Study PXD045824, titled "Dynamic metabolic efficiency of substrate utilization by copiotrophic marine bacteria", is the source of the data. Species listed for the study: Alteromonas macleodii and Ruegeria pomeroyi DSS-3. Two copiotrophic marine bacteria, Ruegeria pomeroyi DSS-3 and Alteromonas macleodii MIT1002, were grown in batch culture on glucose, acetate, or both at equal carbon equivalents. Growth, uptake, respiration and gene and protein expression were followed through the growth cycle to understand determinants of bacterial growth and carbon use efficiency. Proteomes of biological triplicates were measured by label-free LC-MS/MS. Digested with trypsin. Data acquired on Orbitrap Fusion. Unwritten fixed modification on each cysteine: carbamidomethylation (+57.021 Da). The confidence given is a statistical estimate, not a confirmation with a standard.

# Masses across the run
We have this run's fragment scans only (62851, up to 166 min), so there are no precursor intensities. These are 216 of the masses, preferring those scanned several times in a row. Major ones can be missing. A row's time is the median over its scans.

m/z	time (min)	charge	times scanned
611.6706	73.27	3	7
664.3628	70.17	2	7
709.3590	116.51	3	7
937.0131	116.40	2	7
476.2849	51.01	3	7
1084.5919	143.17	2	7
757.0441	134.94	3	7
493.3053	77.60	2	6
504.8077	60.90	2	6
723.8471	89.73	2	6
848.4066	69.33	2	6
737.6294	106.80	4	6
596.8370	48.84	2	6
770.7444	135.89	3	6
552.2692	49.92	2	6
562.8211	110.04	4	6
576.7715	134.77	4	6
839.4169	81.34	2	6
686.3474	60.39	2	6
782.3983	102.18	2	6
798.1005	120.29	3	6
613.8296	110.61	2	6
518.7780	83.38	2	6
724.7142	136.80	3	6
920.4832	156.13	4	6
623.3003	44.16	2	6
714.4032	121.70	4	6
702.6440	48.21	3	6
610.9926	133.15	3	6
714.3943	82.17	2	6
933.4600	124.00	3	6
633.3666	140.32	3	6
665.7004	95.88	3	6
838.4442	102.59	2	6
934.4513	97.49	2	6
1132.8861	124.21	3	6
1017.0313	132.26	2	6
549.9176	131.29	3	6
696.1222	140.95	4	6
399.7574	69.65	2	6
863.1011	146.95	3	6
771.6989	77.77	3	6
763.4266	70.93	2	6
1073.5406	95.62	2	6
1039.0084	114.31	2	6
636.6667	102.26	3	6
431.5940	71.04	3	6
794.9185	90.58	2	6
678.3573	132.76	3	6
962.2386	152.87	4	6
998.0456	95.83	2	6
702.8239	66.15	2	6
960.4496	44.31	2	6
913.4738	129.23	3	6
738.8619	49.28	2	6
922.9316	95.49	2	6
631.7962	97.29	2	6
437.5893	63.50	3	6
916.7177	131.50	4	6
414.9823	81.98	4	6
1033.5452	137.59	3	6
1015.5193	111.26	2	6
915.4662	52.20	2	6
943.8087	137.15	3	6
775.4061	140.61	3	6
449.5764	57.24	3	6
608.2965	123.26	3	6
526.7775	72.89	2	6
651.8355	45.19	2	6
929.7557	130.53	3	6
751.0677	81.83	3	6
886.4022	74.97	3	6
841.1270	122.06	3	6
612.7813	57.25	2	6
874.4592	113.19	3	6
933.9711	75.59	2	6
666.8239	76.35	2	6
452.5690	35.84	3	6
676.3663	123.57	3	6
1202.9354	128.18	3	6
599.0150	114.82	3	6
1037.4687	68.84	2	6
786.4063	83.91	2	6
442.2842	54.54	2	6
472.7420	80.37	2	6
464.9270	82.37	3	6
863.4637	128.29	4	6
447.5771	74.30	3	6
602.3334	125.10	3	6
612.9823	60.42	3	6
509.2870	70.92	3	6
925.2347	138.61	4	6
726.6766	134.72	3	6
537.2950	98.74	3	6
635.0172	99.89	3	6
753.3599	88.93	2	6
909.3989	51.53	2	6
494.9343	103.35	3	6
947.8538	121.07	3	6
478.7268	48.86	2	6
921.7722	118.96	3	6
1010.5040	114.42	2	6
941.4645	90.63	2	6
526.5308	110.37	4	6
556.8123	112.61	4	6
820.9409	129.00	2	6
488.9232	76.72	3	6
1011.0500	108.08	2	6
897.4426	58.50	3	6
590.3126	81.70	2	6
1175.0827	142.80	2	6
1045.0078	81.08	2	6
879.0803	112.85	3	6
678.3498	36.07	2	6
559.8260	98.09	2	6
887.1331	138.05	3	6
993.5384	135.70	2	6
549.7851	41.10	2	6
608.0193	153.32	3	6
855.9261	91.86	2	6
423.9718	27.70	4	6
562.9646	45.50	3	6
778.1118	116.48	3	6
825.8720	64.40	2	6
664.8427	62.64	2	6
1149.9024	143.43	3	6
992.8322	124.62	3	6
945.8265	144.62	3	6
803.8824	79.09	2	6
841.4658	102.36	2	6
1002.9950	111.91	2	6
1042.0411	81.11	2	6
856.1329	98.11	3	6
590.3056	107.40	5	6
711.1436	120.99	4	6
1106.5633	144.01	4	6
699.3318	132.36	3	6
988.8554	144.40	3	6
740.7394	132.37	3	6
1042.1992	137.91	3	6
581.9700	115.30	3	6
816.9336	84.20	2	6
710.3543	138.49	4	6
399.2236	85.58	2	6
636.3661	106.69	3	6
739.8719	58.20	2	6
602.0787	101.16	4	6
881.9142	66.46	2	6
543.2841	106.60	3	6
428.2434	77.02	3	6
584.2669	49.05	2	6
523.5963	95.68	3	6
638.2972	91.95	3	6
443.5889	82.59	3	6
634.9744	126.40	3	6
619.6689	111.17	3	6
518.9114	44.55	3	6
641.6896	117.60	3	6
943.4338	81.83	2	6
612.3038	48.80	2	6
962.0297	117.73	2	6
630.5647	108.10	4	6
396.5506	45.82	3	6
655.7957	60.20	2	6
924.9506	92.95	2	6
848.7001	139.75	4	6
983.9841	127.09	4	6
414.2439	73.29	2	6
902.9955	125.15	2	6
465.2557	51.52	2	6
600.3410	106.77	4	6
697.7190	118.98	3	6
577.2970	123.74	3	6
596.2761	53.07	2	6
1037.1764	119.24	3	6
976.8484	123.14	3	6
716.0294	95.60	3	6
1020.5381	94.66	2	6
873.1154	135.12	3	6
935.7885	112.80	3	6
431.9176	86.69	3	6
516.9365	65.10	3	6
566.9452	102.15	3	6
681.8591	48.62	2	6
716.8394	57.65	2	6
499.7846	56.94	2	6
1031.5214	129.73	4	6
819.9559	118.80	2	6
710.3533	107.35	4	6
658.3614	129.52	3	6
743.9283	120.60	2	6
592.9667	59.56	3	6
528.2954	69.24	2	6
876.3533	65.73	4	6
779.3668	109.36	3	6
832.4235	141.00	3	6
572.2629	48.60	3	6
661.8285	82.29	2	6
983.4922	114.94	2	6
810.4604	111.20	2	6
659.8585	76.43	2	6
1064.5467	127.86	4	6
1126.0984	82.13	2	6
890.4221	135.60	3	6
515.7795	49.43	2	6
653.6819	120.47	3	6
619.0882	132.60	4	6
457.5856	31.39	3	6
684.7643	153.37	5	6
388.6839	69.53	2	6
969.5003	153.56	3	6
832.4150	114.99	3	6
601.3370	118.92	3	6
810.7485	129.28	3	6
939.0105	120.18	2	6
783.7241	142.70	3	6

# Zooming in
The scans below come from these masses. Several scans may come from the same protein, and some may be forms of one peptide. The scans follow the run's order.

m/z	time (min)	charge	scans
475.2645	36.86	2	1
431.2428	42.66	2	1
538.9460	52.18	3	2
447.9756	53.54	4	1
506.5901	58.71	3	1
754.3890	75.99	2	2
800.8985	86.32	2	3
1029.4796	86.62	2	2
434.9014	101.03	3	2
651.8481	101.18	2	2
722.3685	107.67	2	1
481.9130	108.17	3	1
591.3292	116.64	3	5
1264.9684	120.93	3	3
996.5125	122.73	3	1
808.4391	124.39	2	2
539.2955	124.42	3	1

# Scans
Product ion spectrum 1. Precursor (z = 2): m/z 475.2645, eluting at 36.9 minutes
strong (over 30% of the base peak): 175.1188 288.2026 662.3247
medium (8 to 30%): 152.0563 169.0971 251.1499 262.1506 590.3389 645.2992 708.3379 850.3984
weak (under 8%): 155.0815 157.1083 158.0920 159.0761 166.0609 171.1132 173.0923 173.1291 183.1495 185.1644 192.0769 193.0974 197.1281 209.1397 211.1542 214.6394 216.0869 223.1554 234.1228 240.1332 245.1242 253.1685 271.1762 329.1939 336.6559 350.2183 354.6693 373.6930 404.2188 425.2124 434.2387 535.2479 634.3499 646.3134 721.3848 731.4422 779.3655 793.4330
Peptide call: RVYQDIR (confidence 30%); or something unlisted (confidence 70%)
Interpreted peaks: 175.12 y1, 288.20 y2, 793.43 y6, 662.32 b5, 157.11 y1-H2O, 158.09 y1-NH3, 271.18 y2-NH3, 645.30 b5-NH3

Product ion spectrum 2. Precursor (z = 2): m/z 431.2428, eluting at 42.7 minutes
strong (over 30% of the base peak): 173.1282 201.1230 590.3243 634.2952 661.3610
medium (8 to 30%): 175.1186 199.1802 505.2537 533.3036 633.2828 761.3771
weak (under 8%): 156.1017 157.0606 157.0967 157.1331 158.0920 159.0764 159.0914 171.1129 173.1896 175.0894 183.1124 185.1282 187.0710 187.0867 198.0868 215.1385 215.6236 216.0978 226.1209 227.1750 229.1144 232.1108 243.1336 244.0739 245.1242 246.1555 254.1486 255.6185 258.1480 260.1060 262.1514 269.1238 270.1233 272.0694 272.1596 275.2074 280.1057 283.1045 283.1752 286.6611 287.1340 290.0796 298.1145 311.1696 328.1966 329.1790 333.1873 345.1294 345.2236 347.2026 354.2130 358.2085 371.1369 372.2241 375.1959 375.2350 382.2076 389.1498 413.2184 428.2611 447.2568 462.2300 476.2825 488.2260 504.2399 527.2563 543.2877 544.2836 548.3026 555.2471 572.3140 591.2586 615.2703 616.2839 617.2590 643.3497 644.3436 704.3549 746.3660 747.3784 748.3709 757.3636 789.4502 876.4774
Peptide call: SLAGGTISR (confidence 99%)
Interpreted peaks: 175.12 y1, 262.15 y2, 375.24 y3, 476.28 y4, 533.30 y5, 590.32 y6, 661.36 y7, 201.12 b2, 272.16 b3, 329.18 b4, 158.09 y1-NH3, 245.12 y2-NH3, 358.21 y3-NH3, 258.15 y5-H2O++, 572.31 y6-H2O, 286.66 y6-H2O++, 643.35 y7-H2O, 183.11 b2-H2O, 254.15 b3-H2O, 311.17 b4-H2O, 173.13 a2, 157.13 int. LA-CO, 159.08 int. GT, 185.13 int. LA, 198.09 int. GGT-H2O, 215.14 int. TI, 216.10 int. GGT, 287.13 int. AGGT
Apparently also in the isolation window: DAVGASGALTGDKK (3+), giving 187.07 b2, 275.21 y2, 447.26 y4, 548.30 y5, 789.45 y8, 876.48 y9

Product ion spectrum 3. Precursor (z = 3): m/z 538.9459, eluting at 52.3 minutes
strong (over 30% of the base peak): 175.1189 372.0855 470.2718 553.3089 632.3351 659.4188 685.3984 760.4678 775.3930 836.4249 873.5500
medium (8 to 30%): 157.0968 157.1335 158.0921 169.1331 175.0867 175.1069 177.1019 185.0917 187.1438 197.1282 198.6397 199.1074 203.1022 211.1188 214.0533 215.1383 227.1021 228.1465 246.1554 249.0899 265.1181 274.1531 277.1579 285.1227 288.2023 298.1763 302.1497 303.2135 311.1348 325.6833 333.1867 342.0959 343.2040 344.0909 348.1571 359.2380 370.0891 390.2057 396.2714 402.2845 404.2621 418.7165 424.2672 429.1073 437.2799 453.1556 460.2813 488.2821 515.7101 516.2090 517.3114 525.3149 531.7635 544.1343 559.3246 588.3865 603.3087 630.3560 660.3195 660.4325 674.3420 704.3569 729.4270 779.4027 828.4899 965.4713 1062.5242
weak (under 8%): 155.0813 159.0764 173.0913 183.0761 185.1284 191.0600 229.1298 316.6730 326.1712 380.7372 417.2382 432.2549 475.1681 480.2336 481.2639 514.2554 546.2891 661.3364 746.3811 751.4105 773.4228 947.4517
Peptide call: ARPVEPEGFDDVKR (confidence 99%)
Interpreted peaks: 175.12 y1, 303.21 y2, 402.28 y3, 517.31 y4, 632.34 y5, 316.67 y5++, 965.47 y8, 1062.52 y9, 531.76 y9++, 228.15 b2, 424.27 b4, 553.31 b5, 277.16 b5++, 325.68 b6++, 779.40 b7, 390.21 b7++, 836.42 b8, 418.72 b8++, 158.09 y1-NH3, 947.45 y8-H2O, 211.12 b2-NH3, 396.27 a4, 525.31 a5, 751.41 a7, 326.17 int. PVE

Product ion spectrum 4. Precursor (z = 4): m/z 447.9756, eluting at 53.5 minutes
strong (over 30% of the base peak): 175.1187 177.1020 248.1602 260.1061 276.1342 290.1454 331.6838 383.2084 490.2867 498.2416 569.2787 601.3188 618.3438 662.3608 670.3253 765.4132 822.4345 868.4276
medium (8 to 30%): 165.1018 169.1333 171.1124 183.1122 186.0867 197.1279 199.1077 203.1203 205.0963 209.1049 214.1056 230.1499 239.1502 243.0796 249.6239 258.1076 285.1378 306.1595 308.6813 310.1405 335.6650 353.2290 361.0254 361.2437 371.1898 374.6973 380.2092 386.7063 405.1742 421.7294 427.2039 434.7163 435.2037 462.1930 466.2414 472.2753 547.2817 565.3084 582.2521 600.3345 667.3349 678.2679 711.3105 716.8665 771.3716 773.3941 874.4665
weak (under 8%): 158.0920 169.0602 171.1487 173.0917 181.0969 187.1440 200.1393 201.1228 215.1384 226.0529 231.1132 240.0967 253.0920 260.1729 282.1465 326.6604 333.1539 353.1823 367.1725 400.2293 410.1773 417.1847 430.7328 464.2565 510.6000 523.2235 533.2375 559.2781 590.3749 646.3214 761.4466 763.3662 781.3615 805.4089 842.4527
Peptide call: MQPVRPPDPTTAAHDR (confidence 99%)
Interpreted peaks: 175.12 y1, 290.15 y2, 427.20 y3, 214.11 y3++, 498.24 y4, 249.62 y4++, 569.28 y5, 670.33 y6, 335.67 y6++, 771.37 y7, 868.43 y8, 434.72 y8++, 667.33 y12++, 716.87 y13++, 510.60 y14+++, 260.11 b2, 646.32 b12++, 158.09 y1-NH3, 410.18 y3-NH3, 276.13 y5-H2O++, 326.66 y6-H2O++, 243.08 b2-NH3, 310.14 int. PPD, 353.23 int. PVR, 371.19 int. PTTA, 466.24 int. RPPD, 662.36 int. PVRPPD
Apparently also in the isolation window: AGFQEITK (2+), giving 248.16 y2, 361.24 y3, 490.29 y4, 533.24 b5, 618.34 y5, 765.41 y6, 822.43 y7

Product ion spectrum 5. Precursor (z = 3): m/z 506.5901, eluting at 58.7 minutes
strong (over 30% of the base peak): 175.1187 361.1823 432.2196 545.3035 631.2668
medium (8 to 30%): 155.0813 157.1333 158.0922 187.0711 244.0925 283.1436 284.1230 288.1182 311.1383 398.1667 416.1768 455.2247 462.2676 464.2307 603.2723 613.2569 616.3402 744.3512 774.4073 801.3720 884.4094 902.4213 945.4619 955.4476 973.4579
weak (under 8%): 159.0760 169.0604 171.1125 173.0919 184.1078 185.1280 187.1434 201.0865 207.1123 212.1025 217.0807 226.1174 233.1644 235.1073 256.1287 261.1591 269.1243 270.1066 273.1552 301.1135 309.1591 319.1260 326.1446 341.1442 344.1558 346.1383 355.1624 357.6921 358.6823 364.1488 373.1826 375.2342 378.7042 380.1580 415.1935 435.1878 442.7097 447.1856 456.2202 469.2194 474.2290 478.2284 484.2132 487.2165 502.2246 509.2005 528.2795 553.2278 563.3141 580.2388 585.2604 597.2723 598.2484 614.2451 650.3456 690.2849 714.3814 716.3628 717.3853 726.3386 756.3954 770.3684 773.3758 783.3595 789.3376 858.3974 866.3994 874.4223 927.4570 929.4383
Peptide call: ESREEIGTALAGER (confidence 99%)
Interpreted peaks: 175.12 y1, 361.18 y3, 432.22 y4, 545.30 y5, 273.16 y5++, 616.34 y6, 717.39 y7, 774.41 y8, 217.08 b2, 373.18 b3, 502.22 b4, 631.27 b5, 744.35 b6, 801.37 b7, 902.42 b8, 973.46 b9, 158.09 y1-NH3, 344.16 y3-NH3, 415.19 y4-NH3, 528.28 y5-NH3, 756.40 y8-H2O, 378.70 y8-H2O++, 484.21 b4-H2O, 613.26 b5-H2O, 614.25 b5-NH3, 726.34 b6-H2O, 783.36 b7-H2O, 884.41 b8-H2O, 442.71 b8-H2O++, 955.45 b9-H2O, 478.23 b9-H2O++, 474.23 a4, 603.27 a5, 773.38 a7, 874.42 a8, 945.46 a9, 155.08 int. TA-H2O, 157.13 int. AL-CO, 159.08 int. GT, 169.06 int. GE-H2O, 171.11 int. IG, 173.09 int. TA, 185.13 int. AL, 187.07 int. GE
Apparently also in the isolation window: YFSEAPGEGG (2+), giving 311.14 b2, 319.13 y4, 416.18 y5, 487.22 y6, 598.25 b5

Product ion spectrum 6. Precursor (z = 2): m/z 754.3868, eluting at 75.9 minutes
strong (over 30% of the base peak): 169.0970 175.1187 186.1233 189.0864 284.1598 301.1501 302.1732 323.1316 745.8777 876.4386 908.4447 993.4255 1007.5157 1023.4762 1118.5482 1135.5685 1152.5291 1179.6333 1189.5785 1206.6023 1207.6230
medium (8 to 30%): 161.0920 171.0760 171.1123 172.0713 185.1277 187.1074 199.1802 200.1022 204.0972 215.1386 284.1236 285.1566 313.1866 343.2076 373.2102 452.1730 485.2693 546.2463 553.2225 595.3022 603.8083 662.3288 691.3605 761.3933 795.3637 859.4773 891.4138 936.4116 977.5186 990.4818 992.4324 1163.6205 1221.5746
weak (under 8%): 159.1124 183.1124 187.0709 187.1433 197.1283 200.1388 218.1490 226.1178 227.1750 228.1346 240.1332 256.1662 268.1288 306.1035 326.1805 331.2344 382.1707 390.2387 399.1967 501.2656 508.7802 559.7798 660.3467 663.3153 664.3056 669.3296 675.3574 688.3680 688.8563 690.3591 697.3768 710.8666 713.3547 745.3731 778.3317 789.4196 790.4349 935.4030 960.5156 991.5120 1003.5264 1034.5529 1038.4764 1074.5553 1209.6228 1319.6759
Peptide call: GIGKEFDVSMTPAR (confidence 90%)
Interpreted peaks: 175.12 y1, 343.21 y3, 662.33 y6, 761.39 y7, 1023.48 y9, 1152.53 y10, 669.33 y12++, 171.11 b2, 228.13 b3, 485.27 b5, 326.18 y3-NH3, 200.14 a3, 745.37 parent-H2O++, 745.88 parent-NH3++

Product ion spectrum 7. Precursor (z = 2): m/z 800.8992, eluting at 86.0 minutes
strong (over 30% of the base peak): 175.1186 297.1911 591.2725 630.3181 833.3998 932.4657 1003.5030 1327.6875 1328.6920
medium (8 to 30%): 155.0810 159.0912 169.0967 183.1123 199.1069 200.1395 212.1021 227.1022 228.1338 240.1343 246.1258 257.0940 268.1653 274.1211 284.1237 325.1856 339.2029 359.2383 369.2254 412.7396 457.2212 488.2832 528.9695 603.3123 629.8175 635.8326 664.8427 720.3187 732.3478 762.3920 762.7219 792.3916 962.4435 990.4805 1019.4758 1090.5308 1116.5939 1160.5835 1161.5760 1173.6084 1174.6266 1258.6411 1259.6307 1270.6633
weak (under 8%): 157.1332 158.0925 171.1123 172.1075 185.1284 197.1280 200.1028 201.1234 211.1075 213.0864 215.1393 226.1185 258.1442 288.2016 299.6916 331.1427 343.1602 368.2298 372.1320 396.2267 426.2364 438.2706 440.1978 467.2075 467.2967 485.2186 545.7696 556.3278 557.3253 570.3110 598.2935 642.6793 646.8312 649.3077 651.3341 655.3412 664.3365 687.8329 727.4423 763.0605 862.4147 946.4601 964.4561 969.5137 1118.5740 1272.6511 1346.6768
Peptide call: LCGPGLAVTEDEALR (confidence 99%)
Interpreted peaks: 175.12 y1, 288.20 y2, 359.24 y3, 488.28 y4, 603.31 y5, 732.35 y6, 833.40 y7, 932.47 y8, 1003.50 y9, 1116.59 y10, 1173.61 y11, 1270.66 y12, 635.83 y12++, 1327.69 y13, 664.34 y13++, 274.12 b2, 331.14 b3, 485.22 b5, 598.29 b6, 158.09 y1-NH3, 655.34 y13-H2O++, 467.21 b5-H2O, 651.33 b7-H2O, 246.13 a2, 457.22 a5, 792.39 parent-NH3++, 155.08 int. GP, 157.13 int. LA-CO, 171.11 int. GL, 183.11 int. VT-H2O, 185.13 int. LA, 201.12 int. VT, 212.10 int. GPG, 268.17 int. PGL, 325.19 int. GPGL, 339.20 int. PGLA, 372.13 int. CGPG, 438.27 int. PGLAV, 1328.69 y13 isotope
Apparently also in the isolation window: NLDPAKEIEPMMGR (2+), giving 228.13 b2, 343.16 b3, 591.27 y5, 720.32 y6, 962.44 y8, 1090.53 y9, 1161.58 y10

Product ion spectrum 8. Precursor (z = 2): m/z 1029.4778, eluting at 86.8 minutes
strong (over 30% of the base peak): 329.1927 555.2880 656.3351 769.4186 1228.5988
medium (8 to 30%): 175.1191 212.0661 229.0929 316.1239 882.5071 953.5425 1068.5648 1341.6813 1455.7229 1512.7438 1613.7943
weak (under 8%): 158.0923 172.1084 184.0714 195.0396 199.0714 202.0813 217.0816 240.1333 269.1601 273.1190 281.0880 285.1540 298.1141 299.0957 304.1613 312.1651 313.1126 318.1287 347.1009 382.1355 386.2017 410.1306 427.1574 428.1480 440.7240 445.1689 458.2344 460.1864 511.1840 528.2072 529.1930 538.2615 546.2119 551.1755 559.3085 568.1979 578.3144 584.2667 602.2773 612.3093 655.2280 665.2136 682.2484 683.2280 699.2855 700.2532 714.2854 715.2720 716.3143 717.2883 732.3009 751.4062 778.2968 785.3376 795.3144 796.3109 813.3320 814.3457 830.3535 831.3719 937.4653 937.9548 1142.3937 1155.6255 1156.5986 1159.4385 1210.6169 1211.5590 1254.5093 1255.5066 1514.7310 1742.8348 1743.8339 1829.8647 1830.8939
Peptide call: NNSETGNICDAILTPEPGR (confidence 99%)
Interpreted peaks: 175.12 y1, 329.19 y3, 458.23 y4, 555.29 y5, 656.34 y6, 769.42 y7, 882.51 y8, 953.54 y9, 1068.56 y10, 1228.60 y11, 1341.68 y12, 1455.72 y13, 1512.74 y14, 1613.79 y15, 1742.83 y16, 1829.86 y17, 229.09 b2, 316.12 b3, 445.17 b4, 546.21 b5, 158.09 y1-NH3, 312.17 y3-NH3, 538.26 y5-NH3, 751.41 y7-H2O, 212.07 b2-NH3, 298.11 b3-H2O, 299.10 b3-NH3, 427.16 b4-H2O, 528.21 b5-H2O, 529.19 b5-NH3, 700.25 b7-NH3, 813.33 b8-NH3, 1159.44 b11-NH3, 184.07 int. NS-H2O, 199.07 int. SE-H2O, 202.08 int. NS, 217.08 int. SE, 273.12 int. TGN, 285.15 int. GNI, 318.13 int. SET, 347.10 int. CDA, 386.20 int. TGNI, 460.19 int. ICDA, 1743.83 y16 isotope

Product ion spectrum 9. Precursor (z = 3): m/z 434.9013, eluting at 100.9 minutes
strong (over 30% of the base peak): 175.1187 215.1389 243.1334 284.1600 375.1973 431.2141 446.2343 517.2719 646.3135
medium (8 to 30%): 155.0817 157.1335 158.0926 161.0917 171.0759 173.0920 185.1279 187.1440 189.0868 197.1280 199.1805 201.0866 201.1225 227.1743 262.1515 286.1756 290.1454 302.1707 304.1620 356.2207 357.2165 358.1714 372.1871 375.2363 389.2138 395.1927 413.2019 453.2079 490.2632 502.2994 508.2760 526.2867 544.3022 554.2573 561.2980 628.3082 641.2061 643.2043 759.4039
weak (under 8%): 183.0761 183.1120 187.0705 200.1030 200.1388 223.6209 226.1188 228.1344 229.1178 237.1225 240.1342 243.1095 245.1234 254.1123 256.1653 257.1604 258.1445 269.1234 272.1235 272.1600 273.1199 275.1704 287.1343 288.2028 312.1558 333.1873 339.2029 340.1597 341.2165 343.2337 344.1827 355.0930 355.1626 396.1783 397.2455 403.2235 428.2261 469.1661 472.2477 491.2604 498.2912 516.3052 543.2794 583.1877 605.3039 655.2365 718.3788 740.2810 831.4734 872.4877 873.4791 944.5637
Peptide call: STLELIEAAAER (confidence 99%)
Interpreted peaks: 175.12 y1, 304.16 y2, 375.20 y3, 446.23 y4, 223.62 y4++, 517.27 y5, 646.31 y6, 759.40 y7, 872.49 y8, 189.09 b2, 302.17 b3, 431.21 b4, 544.30 b5, 158.09 y1-NH3, 287.13 y2-NH3, 358.17 y3-NH3, 428.23 y4-H2O, 628.31 y6-H2O, 171.08 b2-H2O, 284.16 b3-H2O, 413.20 b4-H2O, 526.29 b5-H2O, 161.09 a2, 516.31 a5, 173.09 int. EA-CO, 183.08 int. EA-H2O, 187.14 int. TL-CO, 197.13 int. TL-H2O, 199.18 int. LI-CO, 201.09 int. EA, 215.14 int. TL, 227.17 int. LI, 243.13 int. LE, 254.11 int. EAA-H2O, 272.12 int. EAA, 344.18 int. TLE

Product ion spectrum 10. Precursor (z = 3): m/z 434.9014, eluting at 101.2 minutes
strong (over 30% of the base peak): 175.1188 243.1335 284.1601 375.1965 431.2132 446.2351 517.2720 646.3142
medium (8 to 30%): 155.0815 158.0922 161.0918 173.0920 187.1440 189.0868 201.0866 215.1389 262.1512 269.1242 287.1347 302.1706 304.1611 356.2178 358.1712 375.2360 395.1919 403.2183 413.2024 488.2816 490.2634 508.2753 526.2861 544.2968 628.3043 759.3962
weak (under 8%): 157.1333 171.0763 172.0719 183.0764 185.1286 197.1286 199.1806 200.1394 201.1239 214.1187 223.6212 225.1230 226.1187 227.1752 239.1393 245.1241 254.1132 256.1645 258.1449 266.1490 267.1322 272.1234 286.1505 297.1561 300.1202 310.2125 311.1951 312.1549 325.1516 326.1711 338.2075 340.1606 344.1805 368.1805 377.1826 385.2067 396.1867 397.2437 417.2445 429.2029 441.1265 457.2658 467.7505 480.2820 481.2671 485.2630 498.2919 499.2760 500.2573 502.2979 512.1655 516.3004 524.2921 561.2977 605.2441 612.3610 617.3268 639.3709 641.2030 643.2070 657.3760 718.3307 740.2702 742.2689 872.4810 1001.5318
The same precursor as scan 9 and at about the same time. Recurring here: that scan's y2, y3, y4, y4++, y5, y6, y7 and y8.
Peptide call: STLELIEAAAER (confidence 99%)
Interpreted peaks: 175.12 y1, 304.16 y2, 375.20 y3, 446.24 y4, 223.62 y4++, 517.27 y5, 646.31 y6, 759.40 y7, 872.48 y8, 1001.53 y9, 189.09 b2, 302.17 b3, 431.21 b4, 544.30 b5, 657.38 b6, 158.09 y1-NH3, 286.15 y2-H2O, 287.13 y2-NH3, 358.17 y3-NH3, 628.30 y6-H2O, 171.08 b2-H2O, 284.16 b3-H2O, 413.20 b4-H2O, 526.29 b5-H2O, 639.37 b6-H2O, 161.09 a2, 403.22 a4, 516.30 a5, 173.09 int. EA-CO, 183.08 int. EA-H2O, 187.14 int. TL-CO, 197.13 int. TL-H2O, 199.18 int. LI-CO, 201.09 int. EA, 214.12 int. AAA, 215.14 int. TL, 225.12 int. LE-H2O, 227.18 int. LI, 243.13 int. LE, 254.11 int. EAA-H2O, 272.12 int. EAA, 326.17 int. TLE-H2O, 338.21 int. LEL-H2O, 344.18 int. TLE, 356.22 int. LEL, 385.21 int. IEAA, 457.27 int. TLEL, 485.26 int. ELIE

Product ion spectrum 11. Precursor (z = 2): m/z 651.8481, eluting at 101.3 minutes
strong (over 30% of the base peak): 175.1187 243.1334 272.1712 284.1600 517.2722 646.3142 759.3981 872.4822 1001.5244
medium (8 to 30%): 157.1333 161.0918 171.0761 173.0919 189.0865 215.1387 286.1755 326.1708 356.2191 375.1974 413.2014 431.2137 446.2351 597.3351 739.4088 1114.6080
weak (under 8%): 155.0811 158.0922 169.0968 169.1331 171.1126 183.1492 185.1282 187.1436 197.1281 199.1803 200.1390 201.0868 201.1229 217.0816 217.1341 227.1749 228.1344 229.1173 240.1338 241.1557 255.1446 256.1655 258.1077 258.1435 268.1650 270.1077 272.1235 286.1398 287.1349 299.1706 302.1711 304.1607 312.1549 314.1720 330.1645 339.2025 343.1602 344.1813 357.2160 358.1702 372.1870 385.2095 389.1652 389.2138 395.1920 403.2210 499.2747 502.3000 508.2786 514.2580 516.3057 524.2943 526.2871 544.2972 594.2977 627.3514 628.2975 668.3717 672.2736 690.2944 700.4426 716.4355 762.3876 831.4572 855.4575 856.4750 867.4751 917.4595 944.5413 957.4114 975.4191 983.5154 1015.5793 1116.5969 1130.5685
The same neutral mass as scan 9, at another charge and at about the same time. Recurring here: scan 9's y1, y2, y3, y4, y5, y6, y7 and y8.
Peptide call: STLELIEAAAER (confidence 99%)
Interpreted peaks: 175.12 y1, 304.16 y2, 375.20 y3, 446.24 y4, 517.27 y5, 646.31 y6, 759.40 y7, 872.48 y8, 1001.52 y9, 1114.61 y10, 189.09 b2, 302.17 b3, 431.21 b4, 544.30 b5, 158.09 y1-NH3, 287.13 y2-NH3, 358.17 y3-NH3, 628.30 y6-H2O, 855.46 y8-NH3, 983.52 y9-H2O, 171.08 b2-H2O, 284.16 b3-H2O, 413.20 b4-H2O, 526.29 b5-H2O, 161.09 a2, 403.22 a4, 516.31 a5, 187.14 int. TL-CO, 197.13 int. TL-H2O, 199.18 int. LI-CO, 201.09 int. EA, 215.14 int. TL, 227.17 int. LI, 243.13 int. LE, 272.12 int. EAA, 314.17 int. IEA, 326.17 int. TLE-H2O, 343.16 int. EAAA, 344.18 int. TLE, 356.22 int. LEL, 385.21 int. IEAA
Apparently also in the isolation window: TAIALDTILNQK (2+), giving 173.09 b2, 286.18 b3, 389.21 y3, 502.30 y4, 831.46 y7, 944.54 y8, 1015.58 y9

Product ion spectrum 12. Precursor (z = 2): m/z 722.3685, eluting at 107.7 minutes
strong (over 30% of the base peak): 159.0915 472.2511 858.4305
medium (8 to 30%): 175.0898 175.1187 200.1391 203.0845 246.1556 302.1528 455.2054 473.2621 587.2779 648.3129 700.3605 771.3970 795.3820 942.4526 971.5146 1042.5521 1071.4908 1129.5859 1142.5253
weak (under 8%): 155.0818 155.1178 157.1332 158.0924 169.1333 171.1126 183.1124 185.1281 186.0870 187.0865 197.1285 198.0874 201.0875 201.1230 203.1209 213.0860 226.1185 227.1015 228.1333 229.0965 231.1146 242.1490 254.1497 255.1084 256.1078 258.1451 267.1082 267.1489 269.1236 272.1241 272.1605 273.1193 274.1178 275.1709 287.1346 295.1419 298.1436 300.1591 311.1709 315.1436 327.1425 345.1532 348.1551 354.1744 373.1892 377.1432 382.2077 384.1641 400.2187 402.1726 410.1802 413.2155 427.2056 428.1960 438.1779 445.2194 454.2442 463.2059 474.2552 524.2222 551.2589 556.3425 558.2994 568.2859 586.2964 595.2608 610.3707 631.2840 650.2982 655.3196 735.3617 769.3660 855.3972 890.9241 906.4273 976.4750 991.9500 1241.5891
Peptide call: GAWSAISALDPEAR (confidence 90%)
Interpreted peaks: 175.12 y1, 246.16 y2, 472.25 y4, 587.28 y5, 700.36 y6, 771.40 y7, 858.43 y8, 971.51 y9, 1042.55 y10, 1129.59 y11, 315.14 b3, 402.17 b4, 586.30 b6, 158.09 y1-NH3, 454.24 y4-H2O, 384.16 b4-H2O, 455.21 b5-H2O, 568.29 b6-H2O, 655.32 b7-H2O, 558.30 a6, 157.13 int. AI-CO, 183.11 int. IS-H2O, 185.13 int. AI, 201.09 int. EA, 201.12 int. IS, 213.09 int. DP, 227.10 int. PE, 254.15 int. SAI-H2O, 256.11 int. WS-H2O, 272.16 int. SAI, 274.12 int. WS, 327.14 int. AWS-H2O, 345.15 int. AWS, 159.09 immonium W
Apparently also in the isolation window: AMVAEFFPGMTSR (2+), giving 203.08 b2, 302.15 b3, 373.19 b4, 551.26 y5, 648.31 y6, 795.38 y7, 942.45 y8, 1071.49 y9, 1142.53 y10, 1241.59 y11

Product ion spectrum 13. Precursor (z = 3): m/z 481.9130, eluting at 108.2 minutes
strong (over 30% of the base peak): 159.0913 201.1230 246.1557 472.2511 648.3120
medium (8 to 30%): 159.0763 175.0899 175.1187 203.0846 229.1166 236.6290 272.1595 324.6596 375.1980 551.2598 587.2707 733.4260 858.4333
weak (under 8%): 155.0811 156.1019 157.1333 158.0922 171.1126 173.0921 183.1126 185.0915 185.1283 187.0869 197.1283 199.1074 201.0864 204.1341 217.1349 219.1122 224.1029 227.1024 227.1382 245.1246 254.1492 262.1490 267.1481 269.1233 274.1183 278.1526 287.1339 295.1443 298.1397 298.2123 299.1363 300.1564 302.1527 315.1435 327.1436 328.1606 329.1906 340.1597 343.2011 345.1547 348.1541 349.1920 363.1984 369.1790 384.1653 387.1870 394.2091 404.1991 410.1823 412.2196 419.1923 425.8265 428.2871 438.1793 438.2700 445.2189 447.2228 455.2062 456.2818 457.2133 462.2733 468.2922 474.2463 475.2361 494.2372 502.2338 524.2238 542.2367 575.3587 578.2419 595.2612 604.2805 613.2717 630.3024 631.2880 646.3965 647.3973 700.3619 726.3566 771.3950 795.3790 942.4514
The same neutral mass as scan 12, at another charge and at about the same time. Recurring here: that scan's b3, y1, y2, y4, y6, y7 and y8.
Peptide call: GAWSAISALDPEAR (confidence 99%)
Interpreted peaks: 175.12 y1, 246.16 y2, 375.20 y3, 472.25 y4, 236.63 y4++, 700.36 y6, 771.40 y7, 858.43 y8, 315.14 b3, 158.09 y1-NH3, 384.17 b4-H2O, 455.21 b5-H2O, 726.36 b8-H2O, 254.15 int. SAI-H2O, 272.16 int. SAI, 298.14 int. PEA, 300.16 int. ALD, 327.14 int. AWS-H2O, 345.15 int. AWS, 387.19 int. SALD, 159.09 immonium W

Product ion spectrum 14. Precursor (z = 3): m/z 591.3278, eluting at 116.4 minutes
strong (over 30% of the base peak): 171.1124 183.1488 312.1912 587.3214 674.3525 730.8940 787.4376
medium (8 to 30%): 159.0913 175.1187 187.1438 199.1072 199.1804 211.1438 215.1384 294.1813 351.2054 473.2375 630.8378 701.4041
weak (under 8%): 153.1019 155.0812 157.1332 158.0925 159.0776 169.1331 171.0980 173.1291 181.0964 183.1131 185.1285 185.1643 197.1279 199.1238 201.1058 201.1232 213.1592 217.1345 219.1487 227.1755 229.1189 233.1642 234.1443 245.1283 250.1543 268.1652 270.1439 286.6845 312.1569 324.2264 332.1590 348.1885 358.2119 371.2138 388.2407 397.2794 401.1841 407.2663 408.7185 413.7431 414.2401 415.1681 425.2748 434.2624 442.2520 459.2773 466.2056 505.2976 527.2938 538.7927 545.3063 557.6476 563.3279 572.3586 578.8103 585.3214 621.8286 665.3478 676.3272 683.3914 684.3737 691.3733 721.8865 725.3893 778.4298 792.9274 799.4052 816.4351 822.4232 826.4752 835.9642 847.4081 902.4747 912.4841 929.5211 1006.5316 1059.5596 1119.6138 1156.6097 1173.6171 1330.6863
Peptide call: TPLLSSPFLDEIAGRR (confidence 99%)
Interpreted peaks: 175.12 y1, 388.24 y3, 459.28 y4, 572.36 y5, 286.68 y5++, 701.40 y6, 351.21 y6++, 816.44 y7, 408.72 y7++, 929.52 y8, 538.79 y9++, 587.32 y10++, 630.84 y11++, 674.35 y12++, 730.89 y13++, 787.44 y14++, 835.96 y15++, 557.65 y15+++, 199.11 b2, 312.19 b3, 425.27 b4, 158.09 y1-NH3, 371.21 y3-NH3, 442.25 y4-NH3, 683.39 y6-H2O, 684.37 y6-NH3, 799.41 y7-NH3, 912.48 y8-NH3, 1059.56 y9-NH3, 1156.61 y10-NH3, 578.81 y10-NH3++, 621.83 y11-H2O++, 665.35 y12-H2O++, 721.89 y13-H2O++, 778.43 y14-H2O++, 181.10 b2-H2O, 294.18 b3-H2O, 407.27 b4-H2O, 171.11 a2, 397.28 a4, 585.32 parent-H2O+++, 157.13 int. IA-CO, 173.13 int. LS-CO, 183.11 int. LS-H2O, 183.15 int. PL-CO, 185.13 int. IA, 199.18 int. LL-CO, 201.12 int. LS, 211.14 int. PL, 217.13 int. PF-CO, 227.18 int. LL, 229.12 int. LD, 245.13 int. PF, 324.23 int. PLL, 332.16 int. SPF, 358.21 int. PFL, 473.24 int. PFLD

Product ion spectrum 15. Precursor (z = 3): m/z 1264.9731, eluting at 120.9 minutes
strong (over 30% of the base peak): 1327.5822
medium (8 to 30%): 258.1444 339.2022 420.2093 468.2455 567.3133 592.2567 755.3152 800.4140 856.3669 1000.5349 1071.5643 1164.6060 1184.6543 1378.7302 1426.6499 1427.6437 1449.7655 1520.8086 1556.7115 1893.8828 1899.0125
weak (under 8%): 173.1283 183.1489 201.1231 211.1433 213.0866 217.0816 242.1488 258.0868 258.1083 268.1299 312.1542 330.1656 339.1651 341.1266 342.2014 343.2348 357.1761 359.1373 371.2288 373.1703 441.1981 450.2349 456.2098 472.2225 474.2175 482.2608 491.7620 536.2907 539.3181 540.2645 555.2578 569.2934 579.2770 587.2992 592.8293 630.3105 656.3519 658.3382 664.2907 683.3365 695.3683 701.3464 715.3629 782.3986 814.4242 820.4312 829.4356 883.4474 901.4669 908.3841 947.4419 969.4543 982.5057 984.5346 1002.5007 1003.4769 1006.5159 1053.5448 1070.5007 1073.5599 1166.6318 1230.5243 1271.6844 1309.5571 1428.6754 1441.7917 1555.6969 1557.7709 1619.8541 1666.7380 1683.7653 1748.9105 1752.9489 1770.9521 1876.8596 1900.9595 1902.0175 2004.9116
Peptide call: SLGLKGDETVAISGLDTIQPLQEVPCTITYGDGSEK isolated at M+1 (confidence 90%)
Interpreted peaks: 420.21 y4, 592.26 y6, 755.32 y7, 856.37 y8, 969.45 y9, 1070.50 y10, 1230.52 y11, 1327.58 y12, 664.29 y12++, 1426.65 y13, 1555.70 y14, 1683.77 y15, 1893.88 y17, 947.44 y17++, 201.12 b2, 258.14 b3, 371.23 b4, 800.41 b8, 901.47 b9, 1000.53 b10, 1071.56 b11, 536.29 b11++, 1184.65 b12, 592.83 b12++, 1271.68 b13, 1441.79 b15, 829.44 b17++, 1770.95 b18, 1899.01 b19, 1309.56 y12-H2O, 1666.74 y15-NH3, 1876.86 y17-NH3, 2004.91 y18-NH3, 539.32 b6-NH3, 782.40 b8-H2O, 883.45 b9-H2O, 491.76 b10-H2O++, 1053.54 b11-H2O, 1166.63 b12-H2O, 656.35 b14-NH3++, 820.43 b17-H2O++, 1752.95 b18-H2O, 173.13 a2, 343.23 a4, 183.15 int. PL-CO, 211.14 int. PL, 217.08 int. DT, 242.15 int. IQ, 258.11 int. QE, 312.15 int. ETV-H2O, 330.17 int. ETV, 339.17 int. QEV-H2O, 339.20 int. IQP, 341.13 int. PCT-H2O, 357.18 int. QEV, 359.14 int. PCT, 373.17 int. SGLD, 468.25 int. PLQE, 472.22 int. PCTI, 567.31 int. PLQEV, 1427.64 y13 isotope, 1556.71 y14 isotope

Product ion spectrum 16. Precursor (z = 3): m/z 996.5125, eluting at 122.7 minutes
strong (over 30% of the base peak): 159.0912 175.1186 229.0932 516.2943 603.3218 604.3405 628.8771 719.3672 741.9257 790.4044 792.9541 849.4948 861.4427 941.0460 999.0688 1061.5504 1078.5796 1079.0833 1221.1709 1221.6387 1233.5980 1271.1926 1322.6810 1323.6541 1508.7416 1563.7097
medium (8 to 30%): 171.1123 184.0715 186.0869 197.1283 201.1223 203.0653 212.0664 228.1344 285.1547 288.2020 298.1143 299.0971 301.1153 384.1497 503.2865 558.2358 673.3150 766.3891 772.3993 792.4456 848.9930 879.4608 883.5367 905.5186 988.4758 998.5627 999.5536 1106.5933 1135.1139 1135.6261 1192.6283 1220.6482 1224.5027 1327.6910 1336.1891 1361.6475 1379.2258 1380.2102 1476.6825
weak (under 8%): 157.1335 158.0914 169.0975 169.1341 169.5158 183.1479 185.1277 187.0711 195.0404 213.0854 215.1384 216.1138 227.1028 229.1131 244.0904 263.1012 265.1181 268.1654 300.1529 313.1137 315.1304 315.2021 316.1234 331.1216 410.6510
Peptide call: NNSETGNICDAILTPEPGRITFPILSR isolated at M+2 (confidence 98%)
Interpreted peaks: 175.12 y1, 628.88 y11++, 741.93 y13++, 792.45 y14++, 848.99 y15++, 905.52 y16++, 941.05 y17++, 998.56 y18++, 1078.58 y19++, 1135.11 y20++, 1220.65 y22++, 1271.19 y23++, 1379.23 y25++, 229.09 b2, 316.12 b3, 158.09 y1-NH3, 212.07 b2-NH3, 298.11 b3-H2O, 299.10 b3-NH3, 285.15 int. GNI, 300.15 int. DAI, 313.11 int. NSE-H2O, 331.12 int. NSE, 792.95 y14++ isotope, 849.49 y15++ isotope, 999.07 y18++ isotope, 1079.08 y19++ isotope

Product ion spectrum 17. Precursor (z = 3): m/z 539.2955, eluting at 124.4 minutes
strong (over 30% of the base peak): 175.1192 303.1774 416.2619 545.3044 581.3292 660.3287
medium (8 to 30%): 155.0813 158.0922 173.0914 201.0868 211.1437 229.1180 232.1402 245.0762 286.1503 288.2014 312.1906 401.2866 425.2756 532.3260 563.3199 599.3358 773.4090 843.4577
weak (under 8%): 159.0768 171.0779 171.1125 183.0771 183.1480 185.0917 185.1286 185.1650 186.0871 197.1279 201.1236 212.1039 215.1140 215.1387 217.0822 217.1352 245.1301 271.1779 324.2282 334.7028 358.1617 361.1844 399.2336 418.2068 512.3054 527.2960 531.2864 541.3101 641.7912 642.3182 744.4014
Compared with scan 14, this peptide measures about 156.10 Da lighter. Shared peaks include that scan's b3, b4 and y1. Shifted by that mass: that scan's y3 to 232.14 (y2 here), y4 to 303.18 (y3 here), y5 to 416.26 (y4 here), y6 to 545.30 (y5 here), y7 to 660.33 (y6 here).
Peptide call: TPLLSSPFLDEIAGR (confidence 99%)
Interpreted peaks: 175.12 y1, 232.14 y2, 303.18 y3, 416.26 y4, 545.30 y5, 660.33 y6, 773.41 y7, 312.19 b3, 425.28 b4, 512.31 b5, 599.34 b6, 843.46 b8, 158.09 y1-NH3, 215.11 y2-NH3, 286.15 y3-NH3, 399.23 y4-NH3, 527.30 y5-H2O, 642.32 y6-H2O, 581.33 b6-H2O, 171.11 a2, 183.15 int. PL-CO, 185.09 int. SP, 185.13 int. IA, 201.12 int. LS, 211.14 int. PL, 217.08 int. DE-CO, 217.14 int. PF-CO, 229.12 int. LD, 245.08 int. DE, 245.13 int. PF, 324.23 int. PLL, 358.16 int. LDE

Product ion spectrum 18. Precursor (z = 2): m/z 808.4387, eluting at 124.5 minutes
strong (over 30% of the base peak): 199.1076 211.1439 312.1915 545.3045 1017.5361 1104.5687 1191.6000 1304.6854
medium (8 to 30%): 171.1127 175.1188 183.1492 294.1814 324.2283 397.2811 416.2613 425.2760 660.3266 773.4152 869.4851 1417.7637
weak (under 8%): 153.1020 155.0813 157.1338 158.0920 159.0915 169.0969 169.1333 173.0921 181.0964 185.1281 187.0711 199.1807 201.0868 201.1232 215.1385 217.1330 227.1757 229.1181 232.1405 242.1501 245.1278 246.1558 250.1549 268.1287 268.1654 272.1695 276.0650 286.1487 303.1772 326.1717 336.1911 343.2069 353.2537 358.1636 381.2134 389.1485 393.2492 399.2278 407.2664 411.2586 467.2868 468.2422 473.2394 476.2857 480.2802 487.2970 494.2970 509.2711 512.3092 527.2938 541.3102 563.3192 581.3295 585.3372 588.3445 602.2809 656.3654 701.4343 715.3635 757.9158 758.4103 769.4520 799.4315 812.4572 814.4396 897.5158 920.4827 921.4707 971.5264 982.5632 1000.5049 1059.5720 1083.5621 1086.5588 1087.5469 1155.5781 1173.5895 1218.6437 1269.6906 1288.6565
Same neutral mass as scan 17, in a different charge state and at about the same time. Recurring here: scan 17's b5, y1, y2, y3, y4, y5, y6 and y7.
Peptide call: TPLLSSPFLDEIAGR (confidence 99%)
Interpreted peaks: 175.12 y1, 232.14 y2, 303.18 y3, 416.26 y4, 545.30 y5, 660.33 y6, 773.42 y7, 920.48 y8, 1017.54 y9, 509.27 y9++, 1104.57 y10, 1191.60 y11, 1304.69 y12, 1417.76 y13, 757.92 y14++, 199.11 b2, 312.19 b3, 425.28 b4, 512.31 b5, 158.09 y1-NH3, 286.15 y3-NH3, 527.29 y5-H2O, 1000.50 y9-NH3, 1086.56 y10-H2O, 1087.55 y10-NH3, 1173.59 y11-H2O, 181.10 b2-H2O, 294.18 b3-H2O, 407.27 b4-H2O, 494.30 b5-H2O, 581.33 b6-H2O, 171.11 a2, 397.28 a4, 799.43 parent-H2O++, 157.13 int. IA-CO, 183.15 int. PL-CO, 185.13 int. IA, 199.18 int. LL-CO, 201.12 int. LS, 211.14 int. PL, 217.13 int. PF-CO, 227.18 int. LL, 229.12 int. LD, 242.15 int. IAG, 245.13 int. PF, 324.23 int. PLL, 358.16 int. LDE, 411.26 int. PLLS, 473.24 int. PFLD, 602.28 int. PFLDE, 715.36 int. PFLDEI

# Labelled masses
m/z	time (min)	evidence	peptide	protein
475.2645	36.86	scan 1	RVYQDIR (only a guess)	-
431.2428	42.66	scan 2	SLAGGTISR	Pyridoxal-phosphate dependent enzyme (Q5LKE6)
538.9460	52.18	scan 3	ARPVEPEGFDDVKR	Pyridoxal-phosphate dependent enzyme (Q5LKE6)
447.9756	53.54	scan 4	MQPVRPPDPTTAAHDR	Transcriptional regulator, GntR family (Q5LME2)
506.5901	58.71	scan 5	ESREEIGTALAGER	Pyridoxal-phosphate dependent enzyme (Q5LKE6)
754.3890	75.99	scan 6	GIGKEFDVSMTPAR	Transcriptional regulator, GntR family (Q5LME2)
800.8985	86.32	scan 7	LCGPGLAVTEDEALR	Pyridoxal-phosphate dependent enzyme (Q5LKE6)
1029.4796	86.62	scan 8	NNSETGNICDAILTPEPGR	Pyridoxal-phosphate dependent enzyme (Q5LKE6)
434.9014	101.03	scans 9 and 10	STLELIEAAAER	Pyridoxal-phosphate dependent enzyme (Q5LKE6)
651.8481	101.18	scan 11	STLELIEAAAER	Pyridoxal-phosphate dependent enzyme (Q5LKE6)
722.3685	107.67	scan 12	GAWSAISALDPEAR	Pyridoxal-phosphate dependent enzyme (Q5LKE6)
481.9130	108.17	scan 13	GAWSAISALDPEAR	Pyridoxal-phosphate dependent enzyme (Q5LKE6)
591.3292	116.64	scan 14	TPLLSSPFLDEIAGRR	Pyridoxal-phosphate dependent enzyme (Q5LKE6)
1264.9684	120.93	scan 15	SLGLKGDETVAISGLDTIQPLQEVPCTITYGDGSEK isolated at M+1	acnA
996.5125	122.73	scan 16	NNSETGNICDAILTPEPGRITFPILSR isolated at M+2	Pyridoxal-phosphate dependent enzyme (Q5LKE6)
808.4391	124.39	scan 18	TPLLSSPFLDEIAGR	Pyridoxal-phosphate dependent enzyme (Q5LKE6)
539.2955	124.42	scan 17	TPLLSSPFLDEIAGR	Pyridoxal-phosphate dependent enzyme (Q5LKE6)

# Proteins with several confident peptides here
- Scans 2, 3, 5, 7, 8, 9, 10, 11, 12, 13, 14, 16, 17 and 18: 10 peptides of Pyridoxal-phosphate dependent enzyme (SPOA0435, Q5LKE6). These scans cover residues 2-13, 21-36, 54-67, 125-138 and 202-266 of its 324 residues.
- Scans 4 and 6: 2 peptides of Transcriptional regulator, GntR family (SPO3621, Q5LME2). These scans cover residues 1-16 and 40-53 of its 215 residues.